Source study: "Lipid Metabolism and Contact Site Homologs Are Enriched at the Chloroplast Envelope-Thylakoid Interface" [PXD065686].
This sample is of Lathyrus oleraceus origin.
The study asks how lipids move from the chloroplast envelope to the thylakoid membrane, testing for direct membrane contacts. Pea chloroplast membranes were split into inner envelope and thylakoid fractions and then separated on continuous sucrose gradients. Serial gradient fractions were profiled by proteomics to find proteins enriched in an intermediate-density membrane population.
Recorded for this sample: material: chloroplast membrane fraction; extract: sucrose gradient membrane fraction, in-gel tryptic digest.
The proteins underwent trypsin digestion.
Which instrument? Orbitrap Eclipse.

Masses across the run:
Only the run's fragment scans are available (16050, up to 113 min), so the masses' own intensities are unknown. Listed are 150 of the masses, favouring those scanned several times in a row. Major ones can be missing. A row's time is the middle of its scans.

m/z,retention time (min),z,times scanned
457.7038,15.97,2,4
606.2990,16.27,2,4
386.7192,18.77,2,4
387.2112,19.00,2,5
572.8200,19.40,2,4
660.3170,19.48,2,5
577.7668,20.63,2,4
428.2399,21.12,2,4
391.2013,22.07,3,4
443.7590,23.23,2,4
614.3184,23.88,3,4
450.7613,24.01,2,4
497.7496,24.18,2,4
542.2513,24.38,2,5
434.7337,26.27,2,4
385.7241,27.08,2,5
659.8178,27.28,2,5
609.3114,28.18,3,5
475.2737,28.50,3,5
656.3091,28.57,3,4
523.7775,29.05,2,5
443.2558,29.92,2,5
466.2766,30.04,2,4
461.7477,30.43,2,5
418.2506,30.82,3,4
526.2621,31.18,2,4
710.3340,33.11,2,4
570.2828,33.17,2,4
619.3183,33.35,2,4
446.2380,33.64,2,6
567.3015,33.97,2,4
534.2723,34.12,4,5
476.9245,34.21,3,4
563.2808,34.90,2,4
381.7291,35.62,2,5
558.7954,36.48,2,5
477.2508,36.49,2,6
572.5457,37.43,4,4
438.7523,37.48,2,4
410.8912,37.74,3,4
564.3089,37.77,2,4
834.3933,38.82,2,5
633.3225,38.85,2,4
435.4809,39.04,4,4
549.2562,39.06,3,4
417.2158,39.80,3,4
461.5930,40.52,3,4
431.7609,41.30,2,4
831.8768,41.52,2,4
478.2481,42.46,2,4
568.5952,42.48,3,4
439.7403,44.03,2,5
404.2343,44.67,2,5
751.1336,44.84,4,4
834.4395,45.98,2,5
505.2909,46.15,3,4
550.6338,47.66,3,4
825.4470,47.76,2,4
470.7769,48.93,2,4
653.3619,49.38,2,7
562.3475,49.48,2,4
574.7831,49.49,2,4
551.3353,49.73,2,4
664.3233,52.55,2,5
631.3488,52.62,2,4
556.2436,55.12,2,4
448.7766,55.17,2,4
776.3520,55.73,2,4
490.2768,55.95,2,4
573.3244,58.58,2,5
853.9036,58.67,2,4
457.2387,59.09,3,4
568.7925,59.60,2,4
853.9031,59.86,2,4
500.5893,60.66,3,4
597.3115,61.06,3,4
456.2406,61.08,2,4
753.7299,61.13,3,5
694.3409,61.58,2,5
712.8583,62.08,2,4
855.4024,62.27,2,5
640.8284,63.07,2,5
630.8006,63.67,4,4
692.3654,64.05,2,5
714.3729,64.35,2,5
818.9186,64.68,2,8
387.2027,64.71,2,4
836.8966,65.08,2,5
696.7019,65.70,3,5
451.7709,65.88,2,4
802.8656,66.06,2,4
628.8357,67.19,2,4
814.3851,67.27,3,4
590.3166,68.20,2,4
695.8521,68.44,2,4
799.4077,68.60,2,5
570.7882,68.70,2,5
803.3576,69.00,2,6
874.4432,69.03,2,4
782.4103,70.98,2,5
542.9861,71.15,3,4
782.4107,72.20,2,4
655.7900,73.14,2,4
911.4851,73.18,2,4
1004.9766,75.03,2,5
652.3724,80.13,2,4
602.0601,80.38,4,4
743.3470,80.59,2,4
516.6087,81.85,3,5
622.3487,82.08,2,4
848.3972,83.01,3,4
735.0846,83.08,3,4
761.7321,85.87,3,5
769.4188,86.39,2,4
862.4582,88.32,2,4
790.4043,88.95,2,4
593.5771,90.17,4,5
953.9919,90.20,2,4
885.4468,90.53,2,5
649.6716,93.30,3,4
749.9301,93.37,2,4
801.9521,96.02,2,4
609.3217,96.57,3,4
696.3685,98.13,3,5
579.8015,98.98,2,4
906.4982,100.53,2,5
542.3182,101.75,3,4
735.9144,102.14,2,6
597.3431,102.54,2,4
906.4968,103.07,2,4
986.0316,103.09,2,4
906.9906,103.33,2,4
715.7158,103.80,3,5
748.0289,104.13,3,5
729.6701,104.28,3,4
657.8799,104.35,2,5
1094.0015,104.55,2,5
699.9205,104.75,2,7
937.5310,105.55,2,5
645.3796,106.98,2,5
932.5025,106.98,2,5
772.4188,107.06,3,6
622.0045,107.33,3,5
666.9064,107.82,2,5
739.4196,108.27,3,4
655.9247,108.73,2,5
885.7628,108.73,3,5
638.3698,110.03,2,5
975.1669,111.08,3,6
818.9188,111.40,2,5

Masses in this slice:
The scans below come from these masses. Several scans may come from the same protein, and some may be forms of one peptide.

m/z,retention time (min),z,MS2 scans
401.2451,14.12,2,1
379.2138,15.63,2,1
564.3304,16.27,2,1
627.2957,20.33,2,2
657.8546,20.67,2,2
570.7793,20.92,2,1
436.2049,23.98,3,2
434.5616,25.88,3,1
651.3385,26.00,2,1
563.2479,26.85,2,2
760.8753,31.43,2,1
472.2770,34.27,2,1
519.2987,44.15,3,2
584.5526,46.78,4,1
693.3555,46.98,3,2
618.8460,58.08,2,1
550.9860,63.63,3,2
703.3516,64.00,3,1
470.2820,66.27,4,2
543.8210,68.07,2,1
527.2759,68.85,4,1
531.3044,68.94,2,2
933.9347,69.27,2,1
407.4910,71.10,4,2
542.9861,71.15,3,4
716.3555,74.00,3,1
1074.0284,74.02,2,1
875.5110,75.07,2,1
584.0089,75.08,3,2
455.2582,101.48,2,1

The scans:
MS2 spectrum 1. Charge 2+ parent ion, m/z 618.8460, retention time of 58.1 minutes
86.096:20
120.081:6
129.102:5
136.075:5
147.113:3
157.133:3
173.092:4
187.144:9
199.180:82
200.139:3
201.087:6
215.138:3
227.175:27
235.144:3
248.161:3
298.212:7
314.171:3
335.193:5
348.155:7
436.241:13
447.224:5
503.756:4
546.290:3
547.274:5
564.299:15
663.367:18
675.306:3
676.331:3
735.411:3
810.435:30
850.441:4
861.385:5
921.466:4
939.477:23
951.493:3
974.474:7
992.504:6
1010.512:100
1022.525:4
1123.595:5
Sequence: LIAEFVQTSTK
Posterior probability: 0.99
From: AB hydrolase-1 domain-containing protein (KIW84_073448, A0A9D4VQZ8)
Peak assignments: immonium L/I 86.096; immonium F 120.081; y1-H2O 129.102; y1 147.113; int(AE-CO) 173.092; a2 199.180; int(AE) 201.087; b2 227.175; y2 248.161; b3 298.212; int(IAE) 314.171; y3 335.193; int(AEF) 348.155; y4 436.241; int(AEFV) 447.224; y5-H2O 546.290; y5-NH3 547.274; y5 564.299; y6 663.367; y7 810.435; y8-H2O 921.466; y8 939.477; y9-H2O 992.504; y9 1010.512; y10 1123.595

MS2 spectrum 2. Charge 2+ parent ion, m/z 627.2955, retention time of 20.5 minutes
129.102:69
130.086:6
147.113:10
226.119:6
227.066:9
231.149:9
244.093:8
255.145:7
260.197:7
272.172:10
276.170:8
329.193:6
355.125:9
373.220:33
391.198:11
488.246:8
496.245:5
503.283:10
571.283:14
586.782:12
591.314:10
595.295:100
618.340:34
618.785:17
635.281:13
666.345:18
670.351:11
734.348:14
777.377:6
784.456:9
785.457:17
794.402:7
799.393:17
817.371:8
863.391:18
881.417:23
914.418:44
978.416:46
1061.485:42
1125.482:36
Sequence: KFDEVM(ox)DTPR
Posterior probability: 0.99
From: Acetyl-coenzyme A carboxylase carboxyl transferase subunit alpha, chloroplastic (ACCA, Q41008)
Peak assignments: y2-NH3 255.145; y2 272.172; b2 276.170; y3 373.220; b3 391.198; y4 488.246; y5-CH4SO 571.283; precursor-CH4SO(2+) 595.295; precursor-NH3(2+) 618.785; y5 635.281; y6-CH4SO 670.351; y6 734.348; y7-CH4SO 799.393; b7-CH4SO 817.371; y7 863.391; y8-CH4SO 914.418; y8 978.416; y9-CH4SO 1061.485; y9 1125.482

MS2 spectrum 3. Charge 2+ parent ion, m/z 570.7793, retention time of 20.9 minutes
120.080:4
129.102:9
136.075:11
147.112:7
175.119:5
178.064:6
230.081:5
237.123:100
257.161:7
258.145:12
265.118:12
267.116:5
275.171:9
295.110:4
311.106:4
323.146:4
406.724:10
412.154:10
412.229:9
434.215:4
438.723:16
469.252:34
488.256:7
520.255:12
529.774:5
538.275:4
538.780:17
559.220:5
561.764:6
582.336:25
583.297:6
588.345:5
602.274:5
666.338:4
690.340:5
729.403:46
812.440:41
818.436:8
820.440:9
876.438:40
Sequence: TYM(ox)FIGHQK
Posterior probability: 0.99
From: Acetyl-coenzyme A carboxylase carboxyl transferase subunit alpha, chloroplastic (ACCA, Q41008)
Peak assignments: immonium F 120.080; y1-H2O 129.102; immonium Y 136.075; y1 147.112; a2 237.123; y2-H2O 257.161; y2-NH3 258.145; b2 265.118; int(M(ox)F-CO) 267.116; y2 275.171; int(M(ox)F) 295.110; int(YM(ox)) 311.106; int(GHQ) 323.146; y7-CH4SO(2+) 406.724; b3 412.154; y3 412.229; y7(2+) 438.723; y4 469.252; y8-CH4SO(2+) 488.256; y8(2+) 520.255; precursor-CH4SO(2+) 538.780; b4 559.220; y5 582.336; y6 729.403; y7-CH4SO 812.440; y7 876.438

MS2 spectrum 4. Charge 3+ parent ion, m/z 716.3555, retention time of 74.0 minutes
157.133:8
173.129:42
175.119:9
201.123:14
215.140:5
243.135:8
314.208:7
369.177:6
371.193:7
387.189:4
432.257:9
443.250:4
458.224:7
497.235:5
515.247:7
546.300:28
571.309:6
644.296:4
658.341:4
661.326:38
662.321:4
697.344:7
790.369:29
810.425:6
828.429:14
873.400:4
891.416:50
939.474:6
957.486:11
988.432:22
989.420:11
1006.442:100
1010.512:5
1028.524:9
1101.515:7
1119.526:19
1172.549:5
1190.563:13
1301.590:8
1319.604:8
Sequence: SIIEQSGIEAIDTEDNGTVR
Posterior probability: 0.99
From: polyribonucleotide nucleotidyltransferase (KIW84_032907, A0A9D5B2D4)
Peak assignments: a2 173.129; y1 175.119; b2 201.123; int(IE-CO) 215.140; int(IE) 243.135; b3 314.208; int(IEQ) 371.193; int(SGIE) 387.189; y4 432.257; b4 443.250; int(IEQS) 458.224; y5 546.300; b5 571.309; y6-NH3 644.296; b6 658.341; y6 661.326; y7 790.369; y8-H2O 873.400; y8 891.416; b9-H2O 939.474; b9 957.486; y9-H2O 988.432; y9-NH3 989.420; y9 1006.442; b10-H2O 1010.512; b10 1028.524; y10-H2O 1101.515; y10 1119.526; y11-H2O 1172.549; y11 1190.563; y12-H2O 1301.590; y12 1319.604

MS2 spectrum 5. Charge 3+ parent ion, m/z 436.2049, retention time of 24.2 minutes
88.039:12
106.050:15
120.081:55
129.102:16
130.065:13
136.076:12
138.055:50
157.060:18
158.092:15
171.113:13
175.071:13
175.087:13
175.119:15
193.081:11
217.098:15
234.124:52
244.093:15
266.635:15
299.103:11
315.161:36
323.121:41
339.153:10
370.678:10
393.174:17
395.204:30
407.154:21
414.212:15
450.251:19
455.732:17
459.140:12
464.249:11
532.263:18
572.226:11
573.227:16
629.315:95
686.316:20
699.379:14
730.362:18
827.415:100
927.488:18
Sequence: NFAM(ox)PTPHGYR
Posterior probability: 0.99
From: Acetyl-coenzyme A carboxylase carboxyl transferase subunit alpha, chloroplastic (ACCA, Q41008)
Peak assignments: immonium F 120.081; immonium Y 136.076; y1-NH3 158.092; y1 175.119; a2 234.124; y4(2+) 266.635; y5(2+) 315.161; y3 395.204; y7(2+) 414.212; y4 532.263; y5 629.315; y6 730.362; y7 827.415

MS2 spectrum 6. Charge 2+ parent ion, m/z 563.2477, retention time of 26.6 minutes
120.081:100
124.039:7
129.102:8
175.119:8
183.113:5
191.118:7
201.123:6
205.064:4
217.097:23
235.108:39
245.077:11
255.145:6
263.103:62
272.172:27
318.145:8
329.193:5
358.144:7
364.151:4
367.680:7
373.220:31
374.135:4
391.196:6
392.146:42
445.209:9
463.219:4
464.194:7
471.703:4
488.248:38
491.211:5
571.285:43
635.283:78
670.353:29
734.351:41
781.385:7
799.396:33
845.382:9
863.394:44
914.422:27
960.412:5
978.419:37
Relative to scan 2, this peptide measures about 128.10 Da lighter. The peaks in common include that scan's y2, y3, y4, y5, y6, y7 and y8. Shifted by that mass: that scan's b3 to 263.103 (b2 here).
Sequence: FDEVM(ox)DTPR
Posterior probability: 0.99
From: Acetyl-coenzyme A carboxylase carboxyl transferase subunit alpha, chloroplastic (ACCA, Q41008)
Peak assignments: immonium F 120.081; y1 175.119; a2 235.108; int(DE) 245.077; y2-NH3 255.145; b2 263.103; y2 272.172; y5(2+) 318.145; a3 364.151; y6(2+) 367.680; y3 373.220; b3-H2O 374.135; b3 392.146; a4 463.219; y4 488.248; b4 491.211; y5-CH4SO 571.285; y5 635.283; y6-CH4SO 670.353; y6 734.351; y7-CH4SO 799.396; y7-H2O 845.382; y7 863.394; y8-CH4SO 914.422; y8-H2O 960.412; y8 978.419

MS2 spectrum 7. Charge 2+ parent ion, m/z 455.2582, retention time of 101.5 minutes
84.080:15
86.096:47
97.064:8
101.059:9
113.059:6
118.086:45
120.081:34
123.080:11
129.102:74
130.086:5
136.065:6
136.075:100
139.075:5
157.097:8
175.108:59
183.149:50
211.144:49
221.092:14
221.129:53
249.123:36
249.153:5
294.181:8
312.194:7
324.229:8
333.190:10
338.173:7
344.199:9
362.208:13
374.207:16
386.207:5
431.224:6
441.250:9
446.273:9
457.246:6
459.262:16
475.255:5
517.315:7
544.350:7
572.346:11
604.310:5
Sequence: TFLPLYGV
Posterior probability: 0.99
From: phosphatidate cytidylyltransferase (KIW84_054312, A0A9D4WU11)
Peak assignments: immonium L/I 86.096; y1 118.086; immonium F 120.081; immonium Y 136.075; y2-H2O 157.097; y2 175.108; int(LP-CO) 183.149; int(LP) 211.144; int(YG) 221.092; a2 221.129; b2 249.123; int(LPL) 324.229; y3 338.173; b3-H2O 344.199; b3 362.208; int(PLY) 374.207; b4-H2O 441.250; b4 459.262; a5 544.350; b5 572.346

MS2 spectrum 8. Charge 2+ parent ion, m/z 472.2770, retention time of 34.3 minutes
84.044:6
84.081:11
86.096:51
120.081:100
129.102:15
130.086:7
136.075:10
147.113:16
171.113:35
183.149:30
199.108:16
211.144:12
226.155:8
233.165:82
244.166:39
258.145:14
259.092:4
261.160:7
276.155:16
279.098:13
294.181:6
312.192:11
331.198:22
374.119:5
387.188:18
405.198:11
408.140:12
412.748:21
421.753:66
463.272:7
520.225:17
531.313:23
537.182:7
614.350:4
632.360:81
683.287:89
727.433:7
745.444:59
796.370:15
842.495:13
Sequence: TPLTSISPK
Posterior probability: 0.99
From: phosphatidate cytidylyltransferase (KIW84_054312, A0A9D4WU11)
Peak assignments: immonium K-NH3 84.081; immonium L/I 86.096; y1-H2O 129.102; y1-NH3 130.086; y1 147.113; a2 171.113; int(PL-CO) 183.149; b2 199.108; int(PL) 211.144; y2-H2O 226.155; y2 244.166; b3-H2O 294.181; b3 312.192; y3 331.198; y8-H2O(2+) 412.748; y8(2+) 421.753; precursor-H2O(2+) 463.272; y5 531.313; y6-H2O 614.350; y6 632.360; y7-H2O 727.433; y7 745.444; y8 842.495
Likely also present: FIYDEEK (2+), giving b2 261.160; y2 276.155; y3 405.198; y4 520.225; y5 683.287; y6 796.370

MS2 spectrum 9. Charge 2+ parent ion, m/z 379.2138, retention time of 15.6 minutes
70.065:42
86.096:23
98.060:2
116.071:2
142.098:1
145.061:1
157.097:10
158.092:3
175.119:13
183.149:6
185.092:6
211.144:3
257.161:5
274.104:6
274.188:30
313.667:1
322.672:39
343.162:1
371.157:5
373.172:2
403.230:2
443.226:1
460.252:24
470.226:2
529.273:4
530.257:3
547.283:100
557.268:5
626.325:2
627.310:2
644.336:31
Sequence: LPSGEVR
Posterior probability: 0.99
From: Large ribosomal subunit protein uL2c (rpl2, P31163)
Peak assignments: immonium P 70.065; immonium L/I 86.096; int(SG) 145.061; int(PS-CO) 157.097; y1-NH3 158.092; y1 175.119; a2 183.149; int(PS) 185.092; b2 211.144; y2-NH3 257.161; int(SGE) 274.104; y2 274.188; y6-H2O(2+) 313.667; y6(2+) 322.672; int(PSGE) 371.157; int(SGEV) 373.172; y3 403.230; y4-NH3 443.226; y4 460.252; int(PSGEV) 470.226; y5-H2O 529.273; y5-NH3 530.257; y5 547.283; y6-H2O 626.325; y6-NH3 627.310; y6 644.336

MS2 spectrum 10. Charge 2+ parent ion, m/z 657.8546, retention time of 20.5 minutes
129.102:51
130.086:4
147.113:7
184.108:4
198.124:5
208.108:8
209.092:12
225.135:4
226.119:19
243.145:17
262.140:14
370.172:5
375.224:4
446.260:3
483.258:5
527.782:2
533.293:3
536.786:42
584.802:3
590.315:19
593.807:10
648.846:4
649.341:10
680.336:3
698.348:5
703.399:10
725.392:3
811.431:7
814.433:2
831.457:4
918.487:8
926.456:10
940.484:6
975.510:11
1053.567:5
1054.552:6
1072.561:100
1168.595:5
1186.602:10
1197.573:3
Sequence: KNPGSQIGSAIDK
Posterior probability: 0.99
From: Acetyl-coenzyme A carboxylase carboxyl transferase subunit alpha, chloroplastic (ACCA, Q41008)
Peak assignments: y1-H2O 129.102; y1-NH3 130.086; y1 147.113; b2-H2O 225.135; b2-NH3 226.119; b2 243.145; y2 262.140; int(PGSQ) 370.172; y3 375.224; y4 446.260; int(PGSQI) 483.258; y11-H2O(2+) 527.782; y5 533.293; y11(2+) 536.786; b12(2+) 584.802; y6 590.315; y12(2+) 593.807; precursor-H2O(2+) 648.846; precursor-NH3(2+) 649.341; y7 703.399; b7 725.392; y8-NH3 814.433; y8 831.457; y9 918.487; b10 940.484; y10 975.510; b11 1053.567; y11-H2O 1054.552; y11 1072.561; b12 1168.595; y12 1186.602

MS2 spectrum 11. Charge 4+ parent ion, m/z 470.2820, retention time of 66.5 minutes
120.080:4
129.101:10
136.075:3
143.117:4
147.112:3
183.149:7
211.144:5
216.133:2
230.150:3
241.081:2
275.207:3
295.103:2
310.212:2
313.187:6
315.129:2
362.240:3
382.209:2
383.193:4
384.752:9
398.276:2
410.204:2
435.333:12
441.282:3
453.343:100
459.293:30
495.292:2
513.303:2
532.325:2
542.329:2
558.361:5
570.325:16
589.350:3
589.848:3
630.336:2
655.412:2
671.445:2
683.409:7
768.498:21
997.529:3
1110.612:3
Sequence: KLGVDGIQEGIPLVPSKK
Posterior probability: 0.99
From: Acetyl-coenzyme A carboxylase carboxyl transferase subunit alpha, chloroplastic (ACCA, Q41008)
Peak assignments: y1-H2O 129.101; y1 147.112; int(IP-CO) 183.149; int(IP) 211.144; int(SK) 216.133; y4(2+) 230.150; y2 275.207; int(PLV) 310.212; int(PSK) 313.187; int(QEG) 315.129; y3 362.240; y7(2+) 384.752; b4 398.276; y4-H2O 441.282; y4 459.293; b5-H2O 495.292; b5 513.303; a6 542.329; y5 558.361; b6 570.325; y11-H2O(2+) 589.350; y11-NH3(2+) 589.848; a7 655.412; y6 671.445; b7 683.409; y7 768.498; b10 997.529; b11 1110.612

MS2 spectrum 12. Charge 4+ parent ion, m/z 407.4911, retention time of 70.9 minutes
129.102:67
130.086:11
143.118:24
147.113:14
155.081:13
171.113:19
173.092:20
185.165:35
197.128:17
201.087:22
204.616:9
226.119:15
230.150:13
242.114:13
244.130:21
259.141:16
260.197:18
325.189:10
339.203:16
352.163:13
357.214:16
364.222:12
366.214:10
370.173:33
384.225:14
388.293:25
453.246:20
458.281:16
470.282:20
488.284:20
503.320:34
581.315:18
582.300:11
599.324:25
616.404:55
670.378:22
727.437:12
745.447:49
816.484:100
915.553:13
Sequence: KTPGSQIVAELDKLK
Posterior probability: 0.99
From: Acetyl-coenzyme A carboxylase carboxyl transferase subunit alpha, chloroplastic (ACCA, Q41008)
Peak assignments: y1-H2O 129.102; y1-NH3 130.086; int(VA-CO) 143.118; y1 147.113; int(PG) 155.081; int(VA) 171.113; int(AE-CO) 173.092; int(AE) 201.087; b2 230.150; int(PGS) 242.114; int(DK) 244.130; y2 260.197; int(LDK) 357.214; y6-H2O(2+) 364.222; b4-H2O 366.214; int(PGSQ) 370.173; b4 384.225; y3 388.293; b5-H2O 453.246; y8(2+) 458.281; y4 503.320; y5 616.404; y6-H2O 727.437; y6 745.447; y7 816.484; y8 915.553

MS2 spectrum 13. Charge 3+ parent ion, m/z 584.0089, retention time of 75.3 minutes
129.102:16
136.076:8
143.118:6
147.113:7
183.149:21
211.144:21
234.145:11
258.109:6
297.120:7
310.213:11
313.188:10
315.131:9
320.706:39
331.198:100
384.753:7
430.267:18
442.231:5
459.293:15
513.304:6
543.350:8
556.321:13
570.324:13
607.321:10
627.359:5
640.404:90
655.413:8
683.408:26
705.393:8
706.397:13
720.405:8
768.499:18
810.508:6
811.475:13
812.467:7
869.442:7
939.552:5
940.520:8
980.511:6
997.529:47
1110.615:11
Compared with scan 11, the neutral mass is about 128.09 Da lighter. Shared peaks include scan 11's b5, b6, b7, b10, b11 and y1. Moved by the same mass: scan 11's y3 to 234.145 (y2 here), y4 to 331.198 (y3 here), y5 to 430.267 (y4 here), y6 to 543.350 (y5 here), y7 to 640.404 (y6 here).
Sequence: KLGVDGIQEGIPLVPSK
Posterior probability: 0.99
From: Acetyl-coenzyme A carboxylase carboxyl transferase subunit alpha, chloroplastic (ACCA, Q41008)
Peak assignments: y1-H2O 129.102; y1 147.113; int(IP-CO) 183.149; int(IP) 211.144; y2 234.145; int(QE) 258.109; int(QEG-H2O) 297.120; int(PLV) 310.213; y3-H2O 313.188; int(QEG) 315.131; y6(2+) 320.706; y3 331.198; y4 430.267; b5 513.304; y5 543.350; b6 570.324; y6 640.404; a7 655.413; b7 683.408; y8 810.508; b8 811.475; y9 939.552; b9 940.520; b10-NH3 980.511; b10 997.529; b11 1110.615

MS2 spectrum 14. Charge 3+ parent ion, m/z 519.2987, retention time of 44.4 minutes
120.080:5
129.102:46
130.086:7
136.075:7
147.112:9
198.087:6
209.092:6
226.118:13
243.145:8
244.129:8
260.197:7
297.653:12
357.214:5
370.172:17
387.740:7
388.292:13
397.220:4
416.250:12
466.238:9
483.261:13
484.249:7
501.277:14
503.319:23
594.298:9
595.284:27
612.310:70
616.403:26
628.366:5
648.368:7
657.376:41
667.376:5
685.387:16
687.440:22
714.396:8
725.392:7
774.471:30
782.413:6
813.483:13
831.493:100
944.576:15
Compared with scan 10, the neutral mass is about 241.18 Da heavier. Shared peaks include scan 10's b2, b7 and y1. Moved by the same mass: that scan's y2 to 503.319 (y4 here), y3 to 616.403 (y5 here), y4 to 687.440 (y6 here), y5 to 774.471 (y7 here), y6 to 831.493 (y8 here).
Sequence: KNPGSQIGSAIDKLK
Posterior probability: 0.99
From: Acetyl-coenzyme A carboxylase carboxyl transferase subunit alpha, chloroplastic (ACCA, Q41008)
Peak assignments: y1-H2O 129.102; y1-NH3 130.086; y1 147.112; b2-NH3 226.118; b2 243.145; int(DK) 244.129; y2 260.197; b6-H2O(2+) 297.653; int(IDK) 357.214; int(PGSQ) 370.172; y7(2+) 387.740; y3 388.292; b4 397.220; y8(2+) 416.250; b5-H2O 466.238; b5 484.249; y4 503.319; b6-H2O 594.298; b6-NH3 595.284; b6 612.310; y5 616.403; y13-H2O(2+) 648.368; y13(2+) 657.376; y6 687.440; y14(2+) 714.396; b7 725.392; y7 774.471; b8 782.413; y8-H2O 813.483; y8 831.493; y9 944.576

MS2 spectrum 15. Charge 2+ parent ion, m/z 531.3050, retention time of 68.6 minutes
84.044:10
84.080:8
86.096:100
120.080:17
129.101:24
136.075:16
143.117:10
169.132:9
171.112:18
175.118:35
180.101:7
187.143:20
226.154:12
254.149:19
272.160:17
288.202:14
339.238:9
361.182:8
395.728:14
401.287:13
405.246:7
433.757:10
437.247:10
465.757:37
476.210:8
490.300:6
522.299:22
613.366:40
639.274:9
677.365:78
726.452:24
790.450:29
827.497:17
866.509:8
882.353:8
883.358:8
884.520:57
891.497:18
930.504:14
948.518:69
Sequence: IGTLM(ox)ELIR
Posterior probability: 0.99
From: adenylate kinase (KIW84_010529, A0A9D5BE43)
Peak assignments: immonium E-H2O 84.044; immonium L/I 86.096; a2 143.117; b2 171.112; y1 175.118; b3-H2O 254.149; b3 272.160; y2 288.202; y6(2+) 395.728; y3 401.287; y7-H2O(2+) 437.247; y8-H2O(2+) 465.757; precursor-H2O(2+) 522.299; y5-CH4SO 613.366; y5 677.365; y6-CH4SO 726.452; y6 790.450; y7-CH4SO 827.497; y8-CH4SO 884.520; y7 891.497; y8-H2O 930.504; y8 948.518
Likely also present: GVGPVSLVGGEYDADR (3+), giving y3 361.182; y4 476.210; y5 639.274; y8 882.353

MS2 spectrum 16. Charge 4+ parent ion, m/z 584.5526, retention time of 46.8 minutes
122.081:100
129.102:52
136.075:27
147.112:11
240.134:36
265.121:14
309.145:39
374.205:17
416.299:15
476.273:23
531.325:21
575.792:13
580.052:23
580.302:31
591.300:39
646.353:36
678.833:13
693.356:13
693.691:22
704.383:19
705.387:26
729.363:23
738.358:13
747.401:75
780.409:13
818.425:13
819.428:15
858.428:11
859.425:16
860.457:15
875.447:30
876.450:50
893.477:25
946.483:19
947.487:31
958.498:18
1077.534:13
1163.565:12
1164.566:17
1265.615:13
Sequence: EKYENLTRPAGDTLTDDKLR
Posterior probability: 0.90
From: Acetyl-coenzyme A carboxylase carboxyl transferase subunit alpha, chloroplastic (ACCA, Q41008)
Peak assignments: immonium Y 136.075; b2-H2O 240.134; y6(2+) 374.205; y3 416.299; y4 531.325; precursor-H2O(4+) 580.052; precursor-NH3(4+) 580.302; y5 646.353; b12-H2O(2+) 678.833; y18(3+) 693.356; y18(3+) M+1 693.691; b13-H2O(2+) 729.363; b13(2+) 738.358; y6 747.401; y16(2+) 893.477

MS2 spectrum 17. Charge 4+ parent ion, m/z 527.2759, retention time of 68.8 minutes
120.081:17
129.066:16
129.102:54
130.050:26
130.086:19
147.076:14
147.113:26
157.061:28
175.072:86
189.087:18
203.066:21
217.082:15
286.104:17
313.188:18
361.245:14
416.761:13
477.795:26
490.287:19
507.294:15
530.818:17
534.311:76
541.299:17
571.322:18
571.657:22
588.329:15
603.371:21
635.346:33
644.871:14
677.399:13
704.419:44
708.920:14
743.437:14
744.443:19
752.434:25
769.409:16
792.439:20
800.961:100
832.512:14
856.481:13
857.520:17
Sequence: DSSSEPSKLDLDKTIETLK
Posterior probability: 0.99
From: Acetyl-coenzyme A carboxylase carboxyl transferase subunit alpha, chloroplastic (ACCA, Q41008)
Peak assignments: y1-H2O 129.102; y1-NH3 130.086; y1 147.113; a2 175.072; int(SE-CO) 189.087; b2 203.066; int(SE) 217.082; int(PSK) 313.188; y3 361.245; y7(2+) 416.761; y4 490.287; y9(2+) 530.818; y14(3+) 534.311; int(PSKLD) 541.299; y10(2+) 588.329; y5 603.371; y17(3+) 635.346; y11(2+) 644.871; y6 704.419; y12(2+) 708.920; y13-H2O(2+) 743.437; y13(2+) 752.434; y14(2+) 800.961; y7 832.512; y15-H2O(2+) 856.481

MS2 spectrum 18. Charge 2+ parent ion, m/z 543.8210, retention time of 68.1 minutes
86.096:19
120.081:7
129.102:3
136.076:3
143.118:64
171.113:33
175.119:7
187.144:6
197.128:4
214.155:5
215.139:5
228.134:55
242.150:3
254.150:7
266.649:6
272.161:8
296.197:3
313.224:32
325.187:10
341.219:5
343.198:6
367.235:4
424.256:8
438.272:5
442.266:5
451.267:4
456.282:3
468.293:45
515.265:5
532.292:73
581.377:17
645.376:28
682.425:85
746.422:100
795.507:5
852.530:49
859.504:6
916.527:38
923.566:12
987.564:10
Sequence: VAGITLPIM(ox)R
Posterior probability: 0.99
From: polyribonucleotide nucleotidyltransferase (KIW84_032907, A0A9D5B2D4)
Peak assignments: immonium L/I 86.096; a2 143.118; b2 171.113; y1 175.119; int(IT-CO) 187.144; int(IT-H2O) 197.128; int(IT) 215.139; b3 228.134; int(AGI) 242.150; int(GIT-H2O) 254.150; int(GIT) 272.161; a4 313.224; b4 341.219; int(AGIT) 343.198; b5-H2O 424.256; b5 442.266; y4-CH4SO 468.293; y4-NH3 515.265; y4 532.292; y5-CH4SO 581.377; y5 645.376; y6-CH4SO 682.425; y6 746.422; y7-CH4SO 795.507; y8-CH4SO 852.530; y7 859.504; y8 916.527; y9-CH4SO 923.566; y9 987.564

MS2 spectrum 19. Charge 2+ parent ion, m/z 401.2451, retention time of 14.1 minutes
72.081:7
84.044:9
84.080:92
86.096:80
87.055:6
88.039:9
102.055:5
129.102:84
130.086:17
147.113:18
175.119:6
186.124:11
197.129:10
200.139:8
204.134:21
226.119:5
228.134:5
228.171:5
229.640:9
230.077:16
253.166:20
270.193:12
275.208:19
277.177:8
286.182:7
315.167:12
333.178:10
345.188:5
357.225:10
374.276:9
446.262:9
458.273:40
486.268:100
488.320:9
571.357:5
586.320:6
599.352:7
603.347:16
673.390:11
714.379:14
Sequence: KNILEGK
Posterior probability: 0.99
From: Acetyl-coenzyme A carboxylase carboxyl transferase subunit alpha, chloroplastic (ACCA, Q41008)
Peak assignments: immonium E-H2O 84.044; immonium K-NH3 84.080; immonium L/I 86.096; immonium N 87.055; immonium E 102.055; y1-H2O 129.102; y1-NH3 130.086; y1 147.113; y2-H2O 186.124; y2 204.134; b2-NH3 226.119; y3-H2O 315.167; y3 333.178; y4 446.262; y6 673.390

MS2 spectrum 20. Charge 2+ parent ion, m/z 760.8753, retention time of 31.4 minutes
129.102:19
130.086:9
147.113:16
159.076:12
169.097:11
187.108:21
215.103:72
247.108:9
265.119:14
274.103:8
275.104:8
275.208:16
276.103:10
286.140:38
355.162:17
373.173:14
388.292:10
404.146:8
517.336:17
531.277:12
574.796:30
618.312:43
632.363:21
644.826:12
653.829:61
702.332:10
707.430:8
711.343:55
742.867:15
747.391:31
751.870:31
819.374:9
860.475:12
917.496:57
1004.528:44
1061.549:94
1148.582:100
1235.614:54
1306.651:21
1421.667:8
Sequence: VDASSGSGLDDELKK
Posterior probability: 0.99
From: Acetyl-coenzyme A carboxylase carboxyl transferase subunit alpha, chloroplastic (ACCA, Q41008)
Peak assignments: y1-H2O 129.102; y1-NH3 130.086; y1 147.113; int(AS) 159.076; a2 187.108; b2 215.103; int(DAS) 274.103; y2 275.208; b3 286.140; b4-H2O 355.162; b4 373.173; y3 388.292; y4 517.336; y10(2+) 531.277; y11(2+) 574.796; y12(2+) 618.312; y5 632.363; y13-H2O(2+) 644.826; y13(2+) 653.829; y14-H2O(2+) 702.332; y14(2+) 711.343; y6 747.391; precursor-H2O(2+) 751.870; y7 860.475; y8 917.496; y9 1004.528; y10 1061.549; y11 1148.582; y12 1235.614; y13 1306.651; y14 1421.667

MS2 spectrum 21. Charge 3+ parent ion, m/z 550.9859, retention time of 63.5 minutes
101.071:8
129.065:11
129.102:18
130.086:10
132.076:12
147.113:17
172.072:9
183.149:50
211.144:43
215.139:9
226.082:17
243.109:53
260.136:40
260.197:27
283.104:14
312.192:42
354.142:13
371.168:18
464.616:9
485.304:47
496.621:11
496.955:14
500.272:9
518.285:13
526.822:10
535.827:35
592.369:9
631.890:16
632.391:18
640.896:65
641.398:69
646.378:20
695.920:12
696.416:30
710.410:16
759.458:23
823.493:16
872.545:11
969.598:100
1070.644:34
Sequence: AGNQPLTPLLKEEIK
Posterior probability: 0.99
From: a variant or close relative of Acetyl-coenzyme A carboxylase carboxyl transferase subunit alpha, chloroplastic (ACCA, Q41008)
Peak assignments: a2 101.071; b2 129.065; y1-H2O 129.102; y1-NH3 130.086; y1 147.113; int(GN) 172.072; int(PL-CO) 183.149; int(PL) 211.144; int(LT) 215.139; b3-NH3 226.082; b3 243.109; y2 260.197; int(PLT) 312.192; b4-NH3 354.142; b4 371.168; y8(2+) 485.304; y4-H2O 500.272; y4 518.285; y9-H2O(2+) 526.822; y9(2+) 535.827; y10(2+) 592.369; y11-H2O(2+) 631.890; y11-H2O(2+) M+1 632.391; y11(2+) 640.896; y11(2+) M+1 641.398; y5 646.378; y12-H2O(2+) 695.920; y12-NH3(2+) 696.416; int(PLLKEE) 710.410; y6 759.458; y7 872.545; y8 969.598; y9 1070.644

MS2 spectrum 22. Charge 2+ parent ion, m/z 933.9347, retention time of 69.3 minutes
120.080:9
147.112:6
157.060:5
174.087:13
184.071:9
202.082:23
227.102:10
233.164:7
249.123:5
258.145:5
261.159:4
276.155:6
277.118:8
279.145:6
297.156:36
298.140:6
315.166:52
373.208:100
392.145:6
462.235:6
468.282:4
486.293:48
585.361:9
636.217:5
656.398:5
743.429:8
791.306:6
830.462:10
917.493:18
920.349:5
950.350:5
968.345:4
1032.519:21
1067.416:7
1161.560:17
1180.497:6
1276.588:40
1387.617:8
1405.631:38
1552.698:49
Sequence: NSIFEDEDSSSAVLPEK
Posterior probability: 0.99
From: Acetyl-coenzyme A carboxylase carboxyl transferase subunit alpha, chloroplastic (ACCA, Q41008)
Peak assignments: immonium F 120.080; y1 147.112; a2 174.087; b2-H2O 184.071; b2 202.082; int(PE) 227.102; int(IF-CO) 233.164; int(FE-CO) 249.123; y2-H2O 258.145; int(IF) 261.159; y2 276.155; int(FE) 277.118; b3-H2O 297.156; b3-NH3 298.140; b3 315.166; y3 373.208; int(FED) 392.145; b4 462.235; y4-H2O 468.282; y4 486.293; y5 585.361; y6 656.398; y7 743.429; y8 830.462; y9 917.493; y10 1032.519; y11 1161.560; y12 1276.588; y13-H2O 1387.617; y13 1405.631; y14 1552.698

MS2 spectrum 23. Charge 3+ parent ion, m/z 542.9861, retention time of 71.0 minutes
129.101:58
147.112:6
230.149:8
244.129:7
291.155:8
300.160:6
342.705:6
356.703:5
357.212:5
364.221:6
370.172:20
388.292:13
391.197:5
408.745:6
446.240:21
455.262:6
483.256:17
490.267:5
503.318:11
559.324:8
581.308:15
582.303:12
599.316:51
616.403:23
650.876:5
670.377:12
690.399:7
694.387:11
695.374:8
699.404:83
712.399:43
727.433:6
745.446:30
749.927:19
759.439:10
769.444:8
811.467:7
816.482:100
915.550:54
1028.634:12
Same neutral mass as scan 12, in a different charge state and at about the same time. The peaks in common include scan 12's b2, y1, y3, y4, y5, y6, y7 and y8.
Sequence: KTPGSQIVAELDKLK
Posterior probability: 0.99
From: Acetyl-coenzyme A carboxylase carboxyl transferase subunit alpha, chloroplastic (ACCA, Q41008)
Peak assignments: y1-H2O 129.101; y1 147.112; b2 230.149; int(DK) 244.129; b6-H2O(2+) 291.155; b6(2+) 300.160; b7(2+) 356.703; int(LDK) 357.212; y6-H2O(2+) 364.221; int(PGSQ) 370.172; y3 388.292; y7(2+) 408.745; int(PGSQI) 483.256; y4 503.318; b6-H2O 581.308; b6 599.316; y5 616.403; y12(2+) 650.876; y13-H2O(2+) 690.399; b7-H2O 694.387; b7-NH3 695.374; y13(2+) 699.404; b7 712.399; y6-H2O 727.433; y6 745.446; y14(2+) 749.927; b8 811.467; y7 816.482; y8 915.550; y9 1028.634

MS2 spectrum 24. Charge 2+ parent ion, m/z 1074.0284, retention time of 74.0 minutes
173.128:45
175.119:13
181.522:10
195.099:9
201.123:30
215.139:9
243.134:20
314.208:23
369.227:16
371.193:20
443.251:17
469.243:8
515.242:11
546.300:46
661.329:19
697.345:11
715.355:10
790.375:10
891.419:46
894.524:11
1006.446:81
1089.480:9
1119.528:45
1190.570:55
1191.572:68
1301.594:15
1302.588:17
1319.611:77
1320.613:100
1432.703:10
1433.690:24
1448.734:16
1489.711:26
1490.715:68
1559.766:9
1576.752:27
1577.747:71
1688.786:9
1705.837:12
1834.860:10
The same neutral mass as scan 4, at another charge and at about the same time. Recurring here: that scan's y5, y6, y7, y8, y9, y10, y11 and y12.
Sequence: SIIEQSGIEAIDTEDNGTVR
Posterior probability: 0.99
From: polyribonucleotide nucleotidyltransferase (KIW84_032907, A0A9D5B2D4)
Peak assignments: a2 173.128; y1 175.119; b2 201.123; int(IE-CO) 215.139; int(IE) 243.134; b3 314.208; int(IEQ) 371.193; b4 443.251; y5 546.300; y6 661.329; b7-H2O 697.345; b7 715.355; y7 790.375; y8 891.419; y9 1006.446; y10 1119.528; y11 1190.570; y11 M+1 1191.572; y12-H2O 1301.594; y12-NH3 1302.588; y12 1319.611; y12 M+1 1320.613; y13 1432.703; y14 1489.711; y15 1576.752

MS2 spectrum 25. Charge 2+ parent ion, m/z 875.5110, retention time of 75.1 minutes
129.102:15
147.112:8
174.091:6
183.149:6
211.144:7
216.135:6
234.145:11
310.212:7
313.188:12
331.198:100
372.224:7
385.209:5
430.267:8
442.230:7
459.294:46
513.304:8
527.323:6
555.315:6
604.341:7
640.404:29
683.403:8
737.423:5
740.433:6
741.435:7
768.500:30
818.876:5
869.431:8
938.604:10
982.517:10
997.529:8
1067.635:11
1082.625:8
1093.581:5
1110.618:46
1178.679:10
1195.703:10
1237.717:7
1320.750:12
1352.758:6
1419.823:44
The same neutral mass as scan 13, in a different charge state and at about the same time. Recurring here: that scan's b7, b10, b11, y1, y2, y3, y4 and y6.
Sequence: KLGVDGIQEGIPLVPSK
Posterior probability: 0.99
From: Acetyl-coenzyme A carboxylase carboxyl transferase subunit alpha, chloroplastic (ACCA, Q41008)
Peak assignments: y1-H2O 129.102; y1 147.112; int(IP-CO) 183.149; int(IP) 211.144; y2-H2O 216.135; y2 234.145; int(PLV) 310.212; y3-H2O 313.188; y3 331.198; int(LGVD) 385.209; y4 430.267; b5 513.304; b12(2+) 604.341; y6 640.404; b7 683.403; b10 997.529; a11 1082.625; b11-NH3 1093.581; b11 1110.618; y12 1237.717; b13 1320.750; b14 1419.823

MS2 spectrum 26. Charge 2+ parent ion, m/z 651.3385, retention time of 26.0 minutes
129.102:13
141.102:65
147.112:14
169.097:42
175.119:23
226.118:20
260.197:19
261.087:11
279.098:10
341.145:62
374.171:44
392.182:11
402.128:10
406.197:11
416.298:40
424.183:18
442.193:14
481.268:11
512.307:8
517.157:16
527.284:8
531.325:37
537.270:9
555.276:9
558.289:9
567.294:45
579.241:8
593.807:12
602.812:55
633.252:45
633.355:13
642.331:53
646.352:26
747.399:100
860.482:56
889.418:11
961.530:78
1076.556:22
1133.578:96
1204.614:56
Against scan 16, the neutral mass is about 1033.52 Da lighter. Recurring here: scan 16's y3, y4, y5 and y6.
Sequence: PAGDTLTDDKLR
Posterior probability: 0.99
From: Acetyl-coenzyme A carboxylase carboxyl transferase subunit alpha, chloroplastic (ACCA, Q41008)
Peak assignments: a2 141.102; b2 169.097; y1 175.119; b3 226.118; b4 341.145; y3 416.298; b5-H2O 424.183; b5 442.193; y8(2+) 481.268; a6 527.284; y4 531.325; b6-H2O 537.270; b6 555.276; y10-H2O(2+) 558.289; y10(2+) 567.294; y11-H2O(2+) 593.807; y11(2+) 602.812; precursor-H2O(2+) 642.331; y5 646.352; y6 747.399; y7 860.482; y8 961.530; y9 1076.556; y10 1133.578; y11 1204.614

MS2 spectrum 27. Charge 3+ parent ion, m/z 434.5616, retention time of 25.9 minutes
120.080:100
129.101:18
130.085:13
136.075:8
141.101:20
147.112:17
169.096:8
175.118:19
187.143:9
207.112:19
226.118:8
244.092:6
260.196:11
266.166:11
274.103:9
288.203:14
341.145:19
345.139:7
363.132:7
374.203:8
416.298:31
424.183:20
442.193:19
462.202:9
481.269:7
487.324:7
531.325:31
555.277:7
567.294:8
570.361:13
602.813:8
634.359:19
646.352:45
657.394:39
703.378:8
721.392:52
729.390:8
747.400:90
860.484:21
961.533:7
Same neutral mass as scan 26, at another charge and at about the same time. Shared peaks include scan 26's y4, y5, y6, y7, y8, y8(2+), y10(2+) and y11(2+).
Sequence: PAGDTLTDDKLR
Posterior probability: 0.99
From: Acetyl-coenzyme A carboxylase carboxyl transferase subunit alpha, chloroplastic (ACCA, Q41008)
Peak assignments: a2 141.101; b2 169.096; y1 175.118; b3 226.118; int(AGD) 244.092; y4(2+) 266.166; int(GDT) 274.103; y2 288.203; b4 341.145; int(AGDT) 345.139; y6(2+) 374.203; y3 416.298; b5-H2O 424.183; b5 442.193; y8(2+) 481.269; y4 531.325; b6 555.277; y10(2+) 567.294; y11(2+) 602.813; y5 646.352; y6-H2O 729.390; y6 747.400; y7 860.484; y8 961.533

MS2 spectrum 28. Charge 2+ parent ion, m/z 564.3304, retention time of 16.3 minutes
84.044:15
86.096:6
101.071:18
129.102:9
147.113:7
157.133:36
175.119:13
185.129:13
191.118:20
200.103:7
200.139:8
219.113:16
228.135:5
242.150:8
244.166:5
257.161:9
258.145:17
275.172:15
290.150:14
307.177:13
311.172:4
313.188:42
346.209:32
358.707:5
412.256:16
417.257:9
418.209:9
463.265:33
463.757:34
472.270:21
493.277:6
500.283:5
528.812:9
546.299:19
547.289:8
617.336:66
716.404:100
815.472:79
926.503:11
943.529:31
Sequence: ALQVVAENKR
Posterior probability: 0.99
From: Uncharacterized protein (KIW84_041391, A0A9D5AL90)
Peak assignments: immonium E-H2O 84.044; immonium L/I 86.096; immonium Q 101.071; a2 157.133; y1 175.119; b2 185.129; int(QV-CO) 200.139; int(QV) 228.135; int(LQ) 242.150; b3 313.188; y6(2+) 358.707; b4 412.256; y3 417.257; y8-H2O(2+) 463.265; y8-NH3(2+) 463.757; y8(2+) 472.270; y9(2+) 528.812; y4 546.299; y5 617.336; y6 716.404; y7 815.472; y8-NH3 926.503; y8 943.529

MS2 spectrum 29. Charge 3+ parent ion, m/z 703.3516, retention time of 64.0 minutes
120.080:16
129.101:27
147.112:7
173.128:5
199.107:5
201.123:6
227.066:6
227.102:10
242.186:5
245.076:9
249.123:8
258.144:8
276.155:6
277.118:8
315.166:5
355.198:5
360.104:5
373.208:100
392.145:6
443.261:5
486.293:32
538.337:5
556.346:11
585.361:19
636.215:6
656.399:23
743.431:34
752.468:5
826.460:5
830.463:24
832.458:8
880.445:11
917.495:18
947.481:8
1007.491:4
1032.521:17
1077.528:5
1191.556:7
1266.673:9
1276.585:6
Against scan 22, this peptide measures about 241.18 Da heavier. The peaks in common include scan 22's y4, y5, y6, y7, y8, y9, y10 and y12. Shifted by that mass: scan 22's b2 to 443.261 (b4 here), b3 to 556.346 (b5 here).
Sequence: LKNSIFEDEDSSSAVLPEK
Posterior probability: 0.99
From: Acetyl-coenzyme A carboxylase carboxyl transferase subunit alpha, chloroplastic (ACCA, Q41008)
Peak assignments: immonium F 120.080; y1-H2O 129.101; y1 147.112; int(SI-CO) 173.128; int(PE-CO) 199.107; int(SI) 201.123; int(ED-H2O) 227.066; int(PE) 227.102; b2 242.186; int(ED) 245.076; int(FE-CO) 249.123; y2-H2O 258.144; y2 276.155; int(FE) 277.118; int(NSI) 315.166; y3-H2O 355.198; int(DED) 360.104; y3 373.208; int(FED) 392.145; b4 443.261; y4 486.293; b5-H2O 538.337; b5 556.346; y5 585.361; y6 656.399; y7 743.431; y8 830.463; b7 832.458; y9 917.495; b8 947.481; y10 1032.521; b10 1191.556; y12 1276.585

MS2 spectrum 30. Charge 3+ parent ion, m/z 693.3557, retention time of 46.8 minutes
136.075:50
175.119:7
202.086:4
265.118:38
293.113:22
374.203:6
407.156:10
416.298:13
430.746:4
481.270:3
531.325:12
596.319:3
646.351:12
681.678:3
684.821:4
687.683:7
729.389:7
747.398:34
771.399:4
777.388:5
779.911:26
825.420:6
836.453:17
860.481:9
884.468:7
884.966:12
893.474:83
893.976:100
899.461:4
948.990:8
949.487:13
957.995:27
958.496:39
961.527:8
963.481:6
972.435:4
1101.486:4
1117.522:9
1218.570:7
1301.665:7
Relative to scan 16, this peptide measures about 257.14 Da lighter. Shared peaks include scan 16's y3, y4, y5, y6, y6(2+) and y16(2+).
Sequence: YENLTRPAGDTLTDDKLR
Posterior probability: 0.99
From: Acetyl-coenzyme A carboxylase carboxyl transferase subunit alpha, chloroplastic (ACCA, Q41008)
Peak assignments: immonium Y 136.075; y1 175.119; a2 265.118; b2 293.113; y6(2+) 374.203; b3 407.156; y3 416.298; y7(2+) 430.746; y8(2+) 481.270; y4 531.325; y5 646.351; precursor-NH3(3+) 687.683; y13(2+) 729.389; y6 747.398; y14-NH3(2+) 771.399; b6 777.388; y14(2+) 779.911; y15(2+) 836.453; y7 860.481; y16-H2O(2+) 884.468; y16-NH3(2+) 884.966; y16(2+) 893.474; y16(2+) M+1 893.976; y17-H2O(2+) 948.990; y17-NH3(2+) 949.487; y17(2+) 957.995; y17(2+) M+1 958.496; y8 961.527; b10 1117.522; b11 1218.570; y12 1301.665

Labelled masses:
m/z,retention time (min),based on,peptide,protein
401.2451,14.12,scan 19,KNILEGK,ACCA
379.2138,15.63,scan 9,LPSGEVR,rpl2
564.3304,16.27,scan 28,ALQVVAENKR,Uncharacterized protein (A0A9D5AL90)
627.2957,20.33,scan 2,KFDEVM(ox)DTPR,ACCA
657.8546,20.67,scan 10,KNPGSQIGSAIDK,ACCA
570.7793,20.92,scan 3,TYM(ox)FIGHQK,ACCA
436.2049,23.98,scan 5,NFAM(ox)PTPHGYR,ACCA
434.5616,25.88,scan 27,PAGDTLTDDKLR,ACCA
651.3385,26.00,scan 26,PAGDTLTDDKLR,ACCA
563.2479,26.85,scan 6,FDEVM(ox)DTPR,ACCA
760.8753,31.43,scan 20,VDASSGSGLDDELKK,ACCA
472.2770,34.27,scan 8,TPLTSISPK,phosphatidate cytidylyltransferase (A0A9D4WU11)
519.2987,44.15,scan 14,KNPGSQIGSAIDKLK,ACCA
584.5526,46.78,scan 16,EKYENLTRPAGDTLTDDKLR,ACCA
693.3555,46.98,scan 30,YENLTRPAGDTLTDDKLR,ACCA
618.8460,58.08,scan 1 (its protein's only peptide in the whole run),LIAEFVQTSTK,AB hydrolase-1 domain-containing protein (A0A9D4VQZ8) (rests on one peptide)
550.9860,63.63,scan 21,AGNQPLTPLLKEEIK,a variant or close relative of ACCA
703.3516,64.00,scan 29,LKNSIFEDEDSSSAVLPEK,ACCA
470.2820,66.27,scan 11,KLGVDGIQEGIPLVPSKK,ACCA
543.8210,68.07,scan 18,VAGITLPIM(ox)R,polyribonucleotide nucleotidyltransferase (A0A9D5B2D4)
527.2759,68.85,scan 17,DSSSEPSKLDLDKTIETLK,ACCA
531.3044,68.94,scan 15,IGTLM(ox)ELIR,adenylate kinase (A0A9D5BE43)
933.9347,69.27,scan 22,NSIFEDEDSSSAVLPEK,ACCA
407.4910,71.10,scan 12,KTPGSQIVAELDKLK,ACCA
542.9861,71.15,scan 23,KTPGSQIVAELDKLK,ACCA
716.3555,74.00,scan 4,SIIEQSGIEAIDTEDNGTVR,polyribonucleotide nucleotidyltransferase (A0A9D5B2D4)
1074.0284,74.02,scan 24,SIIEQSGIEAIDTEDNGTVR,polyribonucleotide nucleotidyltransferase (A0A9D5B2D4)
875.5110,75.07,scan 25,KLGVDGIQEGIPLVPSK,ACCA
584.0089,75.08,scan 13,KLGVDGIQEGIPLVPSK,ACCA
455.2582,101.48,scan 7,TFLPLYGV,phosphatidate cytidylyltransferase (A0A9D4WU11)

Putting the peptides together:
- Scans 2, 3, 5, 6, 10, 11, 12, 13, 14, 16, 17, 19, 20, 21, 22, 23, 25, 26, 27, 29 and 30: 18 peptides of Acetyl-coenzyme A carboxylase carboxyl transferase subunit alpha, chloroplastic (ACCA, Q41008) or of its close relatives.
- Scans 4, 18 and 24: 2 peptides of polyribonucleotide nucleotidyltransferase (KIW84_032907, A0A9D5B2D4). These scans cover residues 647-656 and 714-733 of its 936 residues.
- Scans 7 and 8: 2 peptides of phosphatidate cytidylyltransferase (KIW84_054312, A0A9D4WU11). These scans cover residues 273-281 and 374-381 of its 381 residues.